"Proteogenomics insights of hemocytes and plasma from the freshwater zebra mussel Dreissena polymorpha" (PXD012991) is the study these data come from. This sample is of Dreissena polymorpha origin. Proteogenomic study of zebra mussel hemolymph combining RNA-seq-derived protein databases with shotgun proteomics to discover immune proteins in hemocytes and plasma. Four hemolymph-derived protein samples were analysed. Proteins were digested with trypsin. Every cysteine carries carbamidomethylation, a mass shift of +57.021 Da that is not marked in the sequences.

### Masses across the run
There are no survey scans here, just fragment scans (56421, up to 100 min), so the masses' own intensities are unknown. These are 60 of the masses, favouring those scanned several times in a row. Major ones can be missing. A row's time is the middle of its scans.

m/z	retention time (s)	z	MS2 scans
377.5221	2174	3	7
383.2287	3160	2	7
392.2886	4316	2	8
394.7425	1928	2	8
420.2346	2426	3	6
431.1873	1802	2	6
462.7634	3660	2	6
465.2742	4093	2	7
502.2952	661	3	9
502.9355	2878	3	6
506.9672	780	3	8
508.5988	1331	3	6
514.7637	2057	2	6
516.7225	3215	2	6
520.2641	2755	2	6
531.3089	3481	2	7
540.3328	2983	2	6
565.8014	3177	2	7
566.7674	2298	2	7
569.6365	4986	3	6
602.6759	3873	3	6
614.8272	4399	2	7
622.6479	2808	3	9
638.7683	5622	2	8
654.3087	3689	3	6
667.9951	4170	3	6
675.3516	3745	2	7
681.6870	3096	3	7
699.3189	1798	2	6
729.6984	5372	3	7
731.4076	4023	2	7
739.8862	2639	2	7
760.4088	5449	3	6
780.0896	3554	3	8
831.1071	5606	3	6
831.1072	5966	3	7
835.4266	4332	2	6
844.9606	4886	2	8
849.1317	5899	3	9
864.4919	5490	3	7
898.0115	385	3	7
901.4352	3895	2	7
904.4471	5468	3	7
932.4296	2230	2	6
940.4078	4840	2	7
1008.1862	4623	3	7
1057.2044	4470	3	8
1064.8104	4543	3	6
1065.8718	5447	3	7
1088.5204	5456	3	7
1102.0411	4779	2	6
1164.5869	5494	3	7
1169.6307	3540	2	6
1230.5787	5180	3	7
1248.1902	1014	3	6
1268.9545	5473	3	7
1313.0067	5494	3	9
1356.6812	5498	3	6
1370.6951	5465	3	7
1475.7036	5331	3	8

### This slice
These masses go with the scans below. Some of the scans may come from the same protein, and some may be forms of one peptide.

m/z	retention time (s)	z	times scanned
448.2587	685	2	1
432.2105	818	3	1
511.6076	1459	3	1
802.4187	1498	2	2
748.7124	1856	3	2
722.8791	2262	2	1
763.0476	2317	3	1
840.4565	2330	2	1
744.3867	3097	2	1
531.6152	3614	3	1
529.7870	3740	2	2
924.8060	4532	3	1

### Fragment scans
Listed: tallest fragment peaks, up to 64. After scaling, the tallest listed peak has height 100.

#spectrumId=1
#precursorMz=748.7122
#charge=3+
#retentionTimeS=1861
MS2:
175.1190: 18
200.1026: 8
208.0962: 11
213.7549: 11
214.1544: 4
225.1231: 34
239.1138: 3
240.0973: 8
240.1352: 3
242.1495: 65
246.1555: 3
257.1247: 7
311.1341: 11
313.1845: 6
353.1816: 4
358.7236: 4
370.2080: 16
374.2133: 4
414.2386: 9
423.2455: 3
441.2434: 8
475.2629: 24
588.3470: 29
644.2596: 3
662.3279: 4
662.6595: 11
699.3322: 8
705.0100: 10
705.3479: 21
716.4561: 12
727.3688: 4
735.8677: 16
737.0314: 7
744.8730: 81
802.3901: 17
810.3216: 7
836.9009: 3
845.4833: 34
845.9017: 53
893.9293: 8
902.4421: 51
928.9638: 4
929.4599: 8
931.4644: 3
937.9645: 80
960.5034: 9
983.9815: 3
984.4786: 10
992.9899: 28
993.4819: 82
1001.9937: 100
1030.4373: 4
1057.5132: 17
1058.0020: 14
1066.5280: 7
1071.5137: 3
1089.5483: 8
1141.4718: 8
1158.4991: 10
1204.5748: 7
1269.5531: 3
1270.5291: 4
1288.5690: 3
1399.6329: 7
Fragment matches:
| m/z | ion |
|---|---|
| 175.1190 | y1 |
| 246.1555 | y2 |
| 374.2133 | y3 |
| 475.2629 | y4 |
| 588.3470 | y5 |
| 358.7236 | y6^2 |
| 845.4833 | y7 |
| 423.2455 | y7^2 |
| 960.5034 | y8 |
| 1089.5483 | y9 |
| 1204.5748 | y10 |
| 744.8730 | y12^2 |
| 802.3901 | y13^2 |
| 845.9017 | y14^2 |
| 902.4421 | y15^2 |
| 937.9645 | y16^2 |
| 1001.9937 | y17^2 |
| 242.1495 | b2 |
| 370.2080 | b3 |
| 441.2434 | b4 |
| 1399.6329 | b12 |
| 414.2386 | y7-H2O^2 |
| 735.8677 | y12-H2O^2 |
| 836.9009 | y14-H2O^2 |
| 893.9293 | y15-NH3^2 |
| 928.9638 | y16-H2O^2 |
| 929.4599 | y16-NH3^2 |
| 992.9899 | y17-H2O^2 |
| 993.4819 | y17-NH3^2 |
| 1057.5132 | y18-NH3^2 |
| 225.1231 | b2-NH3 |
| 353.1816 | b3-NH3 |
| 214.1544 | a2 |
| 200.1026 | int(QA) |
| 257.1247 | int(QQ) |
| 313.1845 | int(QAL) |
Assignment: LQQALSDQRDEDEKITQAR
Confidence in the match: 99%
Protein: MICOS complex subunit MIC60 (DPMN_163049, A0A9D4EQH3)

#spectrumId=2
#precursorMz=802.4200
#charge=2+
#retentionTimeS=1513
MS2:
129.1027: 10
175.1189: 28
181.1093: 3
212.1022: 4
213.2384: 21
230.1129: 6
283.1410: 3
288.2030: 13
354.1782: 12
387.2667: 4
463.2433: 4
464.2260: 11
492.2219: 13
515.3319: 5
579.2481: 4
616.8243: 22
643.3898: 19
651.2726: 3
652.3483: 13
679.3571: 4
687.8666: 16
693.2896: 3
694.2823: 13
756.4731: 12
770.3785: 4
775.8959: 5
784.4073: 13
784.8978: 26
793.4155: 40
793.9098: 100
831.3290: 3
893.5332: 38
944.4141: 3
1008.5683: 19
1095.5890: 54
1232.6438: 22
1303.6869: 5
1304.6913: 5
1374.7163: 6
Fragment matches:
| m/z | ion |
|---|---|
| 175.1189 | y1 |
| 288.2030 | y2 |
| 387.2667 | y3 |
| 515.3319 | y4 |
| 643.3898 | y5 |
| 756.4731 | y6 |
| 893.5332 | y7 |
| 1008.5683 | y8 |
| 1095.5890 | y9 |
| 1232.6438 | y10 |
| 616.8243 | y10^2 |
| 1303.6869 | y11 |
| 652.3483 | y11^2 |
| 1374.7163 | y12 |
| 687.8666 | y12^2 |
| 230.1129 | b2 |
| 679.3571 | y12-NH3^2 |
| 212.1022 | b2-H2O |
| 283.1410 | b3-H2O |
| 354.1782 | b4-H2O |
| 492.2219 | b5-NH3 |
| 579.2481 | b6-NH3 |
| 693.2896 | b7-H2O |
| 694.2823 | b7-NH3 |
| 831.3290 | b8-NH3 |
| 944.4141 | b9-NH3 |
| 793.4155 | precursor-H2O^2 |
| 793.9098 | precursor-NH3^2 |
| 1304.6913 | y11 isotope |
Assignment: QTAAHSDHLQQVLR
Confidence in the match: 99%
Protein: MICOS complex subunit MIC60 (DPMN_163049, A0A9D4EQH3)

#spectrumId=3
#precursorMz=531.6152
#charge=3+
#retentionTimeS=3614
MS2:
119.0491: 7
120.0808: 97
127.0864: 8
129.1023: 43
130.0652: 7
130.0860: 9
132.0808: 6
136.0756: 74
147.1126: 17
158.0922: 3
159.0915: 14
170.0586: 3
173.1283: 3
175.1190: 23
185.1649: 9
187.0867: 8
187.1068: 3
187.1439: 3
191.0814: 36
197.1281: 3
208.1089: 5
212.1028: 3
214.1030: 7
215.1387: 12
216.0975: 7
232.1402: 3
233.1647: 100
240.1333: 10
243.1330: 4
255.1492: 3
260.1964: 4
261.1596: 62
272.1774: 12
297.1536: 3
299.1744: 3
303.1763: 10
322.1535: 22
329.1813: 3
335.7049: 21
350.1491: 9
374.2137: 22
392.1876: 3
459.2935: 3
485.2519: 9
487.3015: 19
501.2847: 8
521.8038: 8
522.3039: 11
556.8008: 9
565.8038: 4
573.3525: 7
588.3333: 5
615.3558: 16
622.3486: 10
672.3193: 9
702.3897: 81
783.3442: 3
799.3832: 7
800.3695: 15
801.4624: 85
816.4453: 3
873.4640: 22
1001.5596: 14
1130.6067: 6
Fragment matches:
| m/z | ion |
|---|---|
| 147.1126 | y1 |
| 260.1964 | y2 |
| 459.2935 | y4 |
| 588.3333 | y5 |
| 816.4453 | y7 |
| 873.4640 | y8 |
| 1001.5596 | y9 |
| 501.2847 | y9^2 |
| 1130.6067 | y10 |
| 565.8038 | y10^2 |
| 622.3486 | y11^2 |
| 350.1491 | b2 |
| 129.1023 | y1-H2O |
| 130.0860 | y1-NH3 |
| 556.8008 | y10-H2O^2 |
| 322.1535 | a2 |
| 136.0756 | Y immonium |
| 159.0915 | W immonium |
Assignment: YWIEKGDLEQALK
Confidence in the match: 99%
Protein: MICOS complex subunit MIC60 (DPMN_163049, A0A9D4EQH3)
Looks chimeric with: FLVSQLAAGR, 2+, precursor 531.31. Ions: y1 175.1190, y2 232.1402, b2 261.1596, y3 303.1763, y4 374.2137, y5 487.3015, y6 615.3558, y7 702.3897

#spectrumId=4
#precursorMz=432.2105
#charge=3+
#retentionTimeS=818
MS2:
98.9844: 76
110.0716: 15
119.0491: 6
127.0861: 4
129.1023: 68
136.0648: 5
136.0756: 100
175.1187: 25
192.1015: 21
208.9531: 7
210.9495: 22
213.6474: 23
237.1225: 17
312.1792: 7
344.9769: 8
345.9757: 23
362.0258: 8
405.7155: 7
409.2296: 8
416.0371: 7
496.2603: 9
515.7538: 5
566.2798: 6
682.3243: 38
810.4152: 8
Fragment matches:
| m/z | ion |
|---|---|
| 175.1187 | y1 |
| 312.1792 | y2 |
| 409.2296 | y3 |
| 496.2603 | y4 |
| 682.3243 | y6 |
| 810.4152 | y7 |
| 405.7155 | y7^2 |
| 515.7538 | y9^2 |
| 566.2798 | y10^2 |
| 237.1225 | a2 |
| 110.0716 | H immonium |
| 136.0756 | Y immonium |
Assignment: YTGYKGESPHR
Confidence in the match: 99%
Protein: Uncharacterized protein (DPMN_093780, A0A9D4L3L0)

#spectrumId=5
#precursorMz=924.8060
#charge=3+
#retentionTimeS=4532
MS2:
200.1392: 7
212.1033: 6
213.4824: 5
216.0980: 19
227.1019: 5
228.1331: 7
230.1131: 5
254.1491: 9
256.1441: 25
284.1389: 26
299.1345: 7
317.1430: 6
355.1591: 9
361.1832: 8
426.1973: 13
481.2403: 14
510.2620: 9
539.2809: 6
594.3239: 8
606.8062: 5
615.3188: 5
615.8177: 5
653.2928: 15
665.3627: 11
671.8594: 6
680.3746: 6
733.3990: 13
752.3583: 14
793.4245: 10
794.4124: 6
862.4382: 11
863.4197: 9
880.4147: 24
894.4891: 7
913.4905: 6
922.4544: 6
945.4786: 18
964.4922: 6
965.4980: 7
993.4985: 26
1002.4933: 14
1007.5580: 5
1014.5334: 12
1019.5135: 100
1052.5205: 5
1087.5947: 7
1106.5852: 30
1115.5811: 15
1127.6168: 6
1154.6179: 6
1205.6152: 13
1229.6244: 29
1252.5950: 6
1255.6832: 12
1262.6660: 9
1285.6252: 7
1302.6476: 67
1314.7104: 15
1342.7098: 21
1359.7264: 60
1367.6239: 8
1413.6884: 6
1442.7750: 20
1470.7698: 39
Fragment matches:
| m/z | ion |
|---|---|
| 481.2403 | y4 |
| 594.3239 | y5 |
| 665.3627 | y6 |
| 793.4245 | y7 |
| 922.4544 | y8 |
| 1019.5135 | y9 |
| 510.2620 | y9^2 |
| 1302.6476 | y11 |
| 216.0980 | b2 |
| 317.1430 | b3 |
| 733.3990 | b6 |
| 945.4786 | b8 |
| 1002.4933 | b9 |
| 1115.5811 | b10 |
| 1229.6244 | b11 |
| 615.3188 | b11^2 |
| 1342.7098 | b12 |
| 671.8594 | b12^2 |
| 1470.7698 | b13 |
| 1285.6252 | y11-NH3 |
| 1413.6884 | y12-NH3 |
| 299.1345 | b3-H2O |
| 606.8062 | b11-NH3^2 |
| 1087.5947 | a10 |
| 1314.7104 | a12 |
| 1442.7750 | a13 |
| 200.1392 | int(LN-CO) |
| 212.1033 | int(QT-H2O) |
| 227.1019 | int(PE) |
| 228.1331 | int(LN) |
| 230.1131 | int(QT) |
| 256.1441 | int(PW-CO) |
| 284.1389 | int(PW) |
| 355.1591 | int(PEQ) |
| 426.1973 | int(PEQA) |
| 539.2809 | int(PEQAI) |
| 615.8177 | b11^2 isotope |
Assignment: SQTFIRPDGLNLQPWPEQAINGYK
Confidence in the match: 99%
Protein: Amine oxidase domain-containing protein (DPMN_036976, A0A9D4MCL2)

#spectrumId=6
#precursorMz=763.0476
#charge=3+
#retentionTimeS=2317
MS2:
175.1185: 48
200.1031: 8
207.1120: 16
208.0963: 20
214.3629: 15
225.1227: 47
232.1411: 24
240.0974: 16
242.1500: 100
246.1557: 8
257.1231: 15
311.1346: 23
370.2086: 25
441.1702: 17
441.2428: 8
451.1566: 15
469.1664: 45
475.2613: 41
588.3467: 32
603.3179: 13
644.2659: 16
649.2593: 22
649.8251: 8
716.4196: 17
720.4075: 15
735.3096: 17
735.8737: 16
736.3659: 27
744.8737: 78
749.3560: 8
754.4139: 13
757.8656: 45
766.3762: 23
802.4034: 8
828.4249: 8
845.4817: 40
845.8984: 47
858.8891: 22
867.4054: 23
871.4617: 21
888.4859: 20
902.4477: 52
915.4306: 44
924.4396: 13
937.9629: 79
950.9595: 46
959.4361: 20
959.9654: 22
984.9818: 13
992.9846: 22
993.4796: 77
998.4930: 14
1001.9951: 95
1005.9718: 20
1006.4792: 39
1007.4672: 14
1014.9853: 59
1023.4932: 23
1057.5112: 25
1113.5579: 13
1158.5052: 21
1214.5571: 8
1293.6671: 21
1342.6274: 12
Fragment matches: no ion series assigned
Assignment: unknown

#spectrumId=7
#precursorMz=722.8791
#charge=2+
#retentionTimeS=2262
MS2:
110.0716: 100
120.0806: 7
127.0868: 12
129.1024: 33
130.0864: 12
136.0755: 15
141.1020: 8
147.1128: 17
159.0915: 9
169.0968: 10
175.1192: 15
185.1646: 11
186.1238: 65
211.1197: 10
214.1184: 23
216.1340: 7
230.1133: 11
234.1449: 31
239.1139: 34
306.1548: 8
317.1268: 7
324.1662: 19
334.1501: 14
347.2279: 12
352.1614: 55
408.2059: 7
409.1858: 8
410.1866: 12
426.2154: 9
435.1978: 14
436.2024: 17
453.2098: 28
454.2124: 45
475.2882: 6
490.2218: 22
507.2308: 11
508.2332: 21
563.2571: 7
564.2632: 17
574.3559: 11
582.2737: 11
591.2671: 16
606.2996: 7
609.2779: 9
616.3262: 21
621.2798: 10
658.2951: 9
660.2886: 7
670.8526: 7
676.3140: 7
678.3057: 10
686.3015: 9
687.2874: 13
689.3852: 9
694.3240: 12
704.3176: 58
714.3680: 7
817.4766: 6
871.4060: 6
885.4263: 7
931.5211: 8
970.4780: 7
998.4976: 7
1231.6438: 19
Fragment matches:
| m/z | ion |
|---|---|
| 147.1128 | y1 |
| 234.1449 | y2 |
| 347.2279 | y3 |
| 475.2882 | y4 |
| 574.3559 | y5 |
| 689.3852 | y6 |
| 817.4766 | y7 |
| 931.5211 | y8 |
| 1231.6438 | y11 |
| 616.3262 | y11^2 |
| 214.1184 | b2 |
| 871.4060 | b8 |
| 436.2024 | b8^2 |
| 970.4780 | b9 |
| 129.1024 | y1-H2O |
| 130.0864 | y1-NH3 |
| 216.1340 | y2-H2O |
| 186.1238 | a2 |
| 714.3680 | precursor-NH3^2 |
| 159.0915 | W immonium |
Assignment: NVGGWNKDVQLSK
Confidence in the match: 99%
Protein: Amine oxidase domain-containing protein (DPMN_036976, A0A9D4MCL2)

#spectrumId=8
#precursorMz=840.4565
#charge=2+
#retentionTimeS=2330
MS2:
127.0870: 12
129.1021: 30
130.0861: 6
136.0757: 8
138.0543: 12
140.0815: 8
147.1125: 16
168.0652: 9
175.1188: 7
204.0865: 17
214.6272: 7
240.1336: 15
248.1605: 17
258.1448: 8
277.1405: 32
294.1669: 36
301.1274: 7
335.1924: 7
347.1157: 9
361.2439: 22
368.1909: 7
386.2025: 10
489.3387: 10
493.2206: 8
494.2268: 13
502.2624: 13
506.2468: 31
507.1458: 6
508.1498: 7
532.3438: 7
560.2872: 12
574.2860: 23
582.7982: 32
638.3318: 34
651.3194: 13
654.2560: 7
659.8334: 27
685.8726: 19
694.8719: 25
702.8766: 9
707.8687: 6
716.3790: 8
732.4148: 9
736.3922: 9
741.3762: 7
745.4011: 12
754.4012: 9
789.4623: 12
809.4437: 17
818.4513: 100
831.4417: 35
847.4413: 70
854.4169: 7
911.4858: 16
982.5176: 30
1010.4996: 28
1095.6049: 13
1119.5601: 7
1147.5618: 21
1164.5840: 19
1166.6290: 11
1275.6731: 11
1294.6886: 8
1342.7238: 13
Fragment matches:
| m/z | ion |
|---|---|
| 147.1125 | y1 |
| 248.1605 | y2 |
| 335.1924 | y3 |
| 741.3762 | y7 |
| 911.4858 | y9 |
| 982.5176 | y10 |
| 1095.6049 | y11 |
| 1166.6290 | y12 |
| 1294.6886 | y13 |
| 258.1448 | b2 |
| 386.2025 | b3 |
| 129.1021 | y1-H2O |
| 130.0861 | y1-NH3 |
| 702.8766 | y14-H2O^2 |
| 240.1336 | b2-H2O |
| 368.1909 | b3-H2O |
| 707.8687 | b14-H2O^2 |
| 831.4417 | precursor-H2O^2 |
| 136.0757 | Y immonium |
Assignment: EKQQAIAGITYAASTK
Confidence in the match: 90%
Protein: Amine oxidase domain-containing protein (DPMN_036976, A0A9D4MCL2)

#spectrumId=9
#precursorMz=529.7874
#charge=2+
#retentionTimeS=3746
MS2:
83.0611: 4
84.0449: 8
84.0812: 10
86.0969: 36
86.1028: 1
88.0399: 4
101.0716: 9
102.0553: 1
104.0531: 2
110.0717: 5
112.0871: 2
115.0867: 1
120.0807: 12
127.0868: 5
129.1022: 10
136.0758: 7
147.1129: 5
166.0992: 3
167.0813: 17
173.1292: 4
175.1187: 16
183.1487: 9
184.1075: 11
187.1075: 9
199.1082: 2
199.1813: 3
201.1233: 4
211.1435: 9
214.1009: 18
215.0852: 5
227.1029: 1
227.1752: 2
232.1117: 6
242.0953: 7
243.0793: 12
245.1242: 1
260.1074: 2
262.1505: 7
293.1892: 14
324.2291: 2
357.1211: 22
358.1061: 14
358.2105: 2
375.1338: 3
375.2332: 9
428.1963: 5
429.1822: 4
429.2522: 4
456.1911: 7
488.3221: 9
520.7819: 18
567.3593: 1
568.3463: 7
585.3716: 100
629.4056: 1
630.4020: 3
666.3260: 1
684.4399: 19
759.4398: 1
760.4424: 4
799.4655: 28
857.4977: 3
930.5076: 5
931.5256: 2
Fragment matches:
| m/z | ion |
|---|---|
| 175.1187 | y1 |
| 262.1505 | y2 |
| 375.2332 | y3 |
| 488.3221 | y4 |
| 585.3716 | y5 |
| 293.1892 | y5^2 |
| 684.4399 | y6 |
| 799.4655 | y7 |
| 930.5076 | y8 |
| 260.1074 | b2 |
| 375.1338 | b3 |
| 245.1242 | y2-NH3 |
| 358.2105 | y3-NH3 |
| 567.3593 | y5-H2O |
| 568.3463 | y5-NH3 |
| 242.0953 | b2-H2O |
| 243.0793 | b2-NH3 |
| 357.1211 | b3-H2O |
| 358.1061 | b3-NH3 |
| 456.1911 | b4-H2O |
| 666.3260 | b6-H2O |
| 101.0716 | a1 |
| 232.1117 | a2 |
| 520.7819 | precursor-H2O^2 |
| 173.1292 | int(LS-CO) |
| 183.1487 | int(PL-CO) |
| 199.1813 | int(LL-CO) |
| 201.1233 | int(LS) |
| 211.1435 | int(PL) |
| 227.1752 | int(LL) |
| 324.2291 | int(PLL) |
| 84.0449 | Q-NH3 immonium |
| 86.0969 | L/I immonium |
| 88.0399 | D immonium |
| 104.0531 | M immonium |
| 112.0871 | R-NH3 immonium |
Assignment: QMDVPLLSR
Confidence in the match: 95%
Protein: Amine oxidase domain-containing protein (DPMN_036976, A0A9D4MCL2)

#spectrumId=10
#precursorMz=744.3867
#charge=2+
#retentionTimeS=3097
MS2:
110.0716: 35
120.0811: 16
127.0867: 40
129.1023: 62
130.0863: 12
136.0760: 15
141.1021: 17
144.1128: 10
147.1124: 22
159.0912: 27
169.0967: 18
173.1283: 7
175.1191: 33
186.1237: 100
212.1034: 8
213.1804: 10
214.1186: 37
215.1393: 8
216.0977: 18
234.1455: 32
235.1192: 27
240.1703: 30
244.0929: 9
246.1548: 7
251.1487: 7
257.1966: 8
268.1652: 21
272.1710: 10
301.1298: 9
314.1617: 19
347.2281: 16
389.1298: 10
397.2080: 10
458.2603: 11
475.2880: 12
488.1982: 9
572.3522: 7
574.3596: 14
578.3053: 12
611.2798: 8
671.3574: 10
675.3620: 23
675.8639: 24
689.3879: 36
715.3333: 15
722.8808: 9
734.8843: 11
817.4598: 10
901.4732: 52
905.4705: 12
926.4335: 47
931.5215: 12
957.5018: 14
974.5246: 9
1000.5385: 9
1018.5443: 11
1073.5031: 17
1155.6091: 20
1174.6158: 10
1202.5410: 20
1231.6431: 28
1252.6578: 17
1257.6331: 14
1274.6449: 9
Against scan 7, this peptide measures about 43.02 Da heavier. Recurring here: scan 7's b2, y1, y2, y3, y4, y5 and y6. Shifted by that mass: scan 7's y8 to 974.5246, y11 to 1274.6449.
Fragment matches:
| m/z | ion |
|---|---|
| 147.1124 | y1 |
| 234.1455 | y2 |
| 347.2281 | y3 |
| 475.2880 | y4 |
| 574.3596 | y5 |
| 689.3879 | y6 |
| 974.5246 | y8 |
| 1274.6449 | y11 |
| 214.1186 | b2 |
| 129.1023 | y1-H2O |
| 130.0863 | y1-NH3 |
| 458.2603 | y4-NH3 |
| 957.5018 | y8-NH3 |
| 1257.6331 | y11-NH3 |
| 186.1237 | a2 |
| 301.1298 | int(GGW) |
| 159.0912 | W immonium |
Assignment: NVGGWNK(carb)DVQLSK
Confidence in the match: 90%
Protein: Amine oxidase domain-containing protein (DPMN_036976, A0A9D4MCL2)

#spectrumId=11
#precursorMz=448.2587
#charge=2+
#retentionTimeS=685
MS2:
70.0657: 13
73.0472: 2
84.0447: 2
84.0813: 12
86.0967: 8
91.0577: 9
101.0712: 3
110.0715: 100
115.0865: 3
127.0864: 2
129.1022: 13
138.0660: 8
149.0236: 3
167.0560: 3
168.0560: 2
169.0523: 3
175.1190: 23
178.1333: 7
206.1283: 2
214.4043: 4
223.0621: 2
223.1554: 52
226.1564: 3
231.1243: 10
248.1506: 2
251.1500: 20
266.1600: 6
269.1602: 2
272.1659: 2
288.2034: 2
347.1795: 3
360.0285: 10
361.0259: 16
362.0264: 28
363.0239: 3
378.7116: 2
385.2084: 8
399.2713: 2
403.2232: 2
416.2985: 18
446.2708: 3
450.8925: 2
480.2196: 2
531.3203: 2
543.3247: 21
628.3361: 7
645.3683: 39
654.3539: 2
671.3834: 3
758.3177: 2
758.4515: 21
Fragment matches:
| m/z | ion |
|---|---|
| 175.1190 | y1 |
| 288.2034 | y2 |
| 416.2985 | y3 |
| 531.3203 | y4 |
| 645.3683 | y5 |
| 758.4515 | y6 |
| 251.1500 | b2 |
| 480.2196 | b4 |
| 399.2713 | y3-NH3 |
| 628.3361 | y5-NH3 |
| 347.1795 | b3-H2O |
| 223.1554 | a2 |
| 84.0813 | K-NH3 immonium |
| 86.0967 | L/I immonium |
| 110.0715 | H immonium |
Assignment: HINDKLR
Confidence in the match: 99%
Protein: Amine oxidase domain-containing protein (DPMN_036976, A0A9D4MCL2)

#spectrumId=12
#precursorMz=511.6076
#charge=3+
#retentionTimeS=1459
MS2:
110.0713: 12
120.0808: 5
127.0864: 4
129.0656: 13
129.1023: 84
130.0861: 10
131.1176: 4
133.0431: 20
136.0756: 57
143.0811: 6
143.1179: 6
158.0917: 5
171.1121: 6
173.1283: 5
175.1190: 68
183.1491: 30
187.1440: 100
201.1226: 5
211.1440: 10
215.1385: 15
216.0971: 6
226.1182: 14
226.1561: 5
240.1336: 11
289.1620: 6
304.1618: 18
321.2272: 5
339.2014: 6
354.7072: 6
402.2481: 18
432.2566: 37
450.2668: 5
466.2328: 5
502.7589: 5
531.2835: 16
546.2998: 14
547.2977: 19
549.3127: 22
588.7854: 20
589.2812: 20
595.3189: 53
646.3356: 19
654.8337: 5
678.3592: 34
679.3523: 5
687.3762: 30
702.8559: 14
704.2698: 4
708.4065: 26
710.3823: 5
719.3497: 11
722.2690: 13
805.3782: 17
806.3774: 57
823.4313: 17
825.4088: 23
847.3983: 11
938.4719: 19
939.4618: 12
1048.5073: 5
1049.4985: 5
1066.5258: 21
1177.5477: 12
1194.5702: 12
Fragment matches:
| m/z | ion |
|---|---|
| 175.1190 | y1 |
| 304.1618 | y2 |
| 432.2566 | y3 |
| 595.3189 | y4 |
| 708.4065 | y5 |
| 354.7072 | y5^2 |
| 823.4313 | y6 |
| 938.4719 | y7 |
| 1066.5258 | y8 |
| 1194.5702 | y9 |
| 702.8559 | y11^2 |
| 226.1561 | b2 |
| 710.3823 | b6 |
| 825.4088 | b7 |
| 158.0917 | y1-NH3 |
| 289.1620 | y4-H2O^2 |
| 1048.5073 | y8-H2O |
| 1049.4985 | y8-NH3 |
| 1177.5477 | y9-NH3 |
| 588.7854 | y9-H2O^2 |
| 589.2812 | y9-NH3^2 |
| 321.2272 | b3-H2O |
| 450.2668 | b4-NH3 |
| 183.1491 | int(PL-CO) |
| 211.1440 | int(PL) |
| 339.2014 | int(PLQ) |
| 136.0756 | Y immonium |
Assignment: KPLQQDDLYKER
Confidence in the match: 99%
Protein: Amine oxidase domain-containing protein (DPMN_036976, A0A9D4MCL2)

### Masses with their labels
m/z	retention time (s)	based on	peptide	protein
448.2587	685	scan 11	HINDKLR	Amine oxidase domain-containing protein (A0A9D4MCL2)
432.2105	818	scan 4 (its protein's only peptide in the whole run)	YTGYKGESPHR	Uncharacterized protein (A0A9D4L3L0) (rests on one peptide)
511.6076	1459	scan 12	KPLQQDDLYKER	Amine oxidase domain-containing protein (A0A9D4MCL2)
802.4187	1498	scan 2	QTAAHSDHLQQVLR	MICOS complex subunit MIC60 (A0A9D4EQH3)
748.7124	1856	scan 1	LQQALSDQRDEDEKITQAR	MICOS complex subunit MIC60 (A0A9D4EQH3)
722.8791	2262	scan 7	NVGGWNKDVQLSK	Amine oxidase domain-containing protein (A0A9D4MCL2)
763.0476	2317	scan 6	unlabelled	-
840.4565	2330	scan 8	EKQQAIAGITYAASTK	Amine oxidase domain-containing protein (A0A9D4MCL2)
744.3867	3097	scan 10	NVGGWNK(carb)DVQLSK	Amine oxidase domain-containing protein (A0A9D4MCL2)
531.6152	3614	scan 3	YWIEKGDLEQALK	MICOS complex subunit MIC60 (A0A9D4EQH3)
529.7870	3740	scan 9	QMDVPLLSR	Amine oxidase domain-containing protein (A0A9D4MCL2)
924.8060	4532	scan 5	SQTFIRPDGLNLQPWPEQAINGYK	Amine oxidase domain-containing protein (A0A9D4MCL2)

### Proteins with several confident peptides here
- Scans 1, 2 and 3: 3 peptides of MICOS complex subunit MIC60 (DPMN_163049, A0A9D4EQH3). These scans cover residues 442-460, 532-545 and 737-749 of its 795 residues.
- Scans 5, 7, 8, 9, 10, 11 and 12: 6 peptides of Amine oxidase domain-containing protein (DPMN_036976, A0A9D4MCL2). These scans cover residues 40-51, 260-283, 329-341, 356-362 and 393-417 of its 584 residues.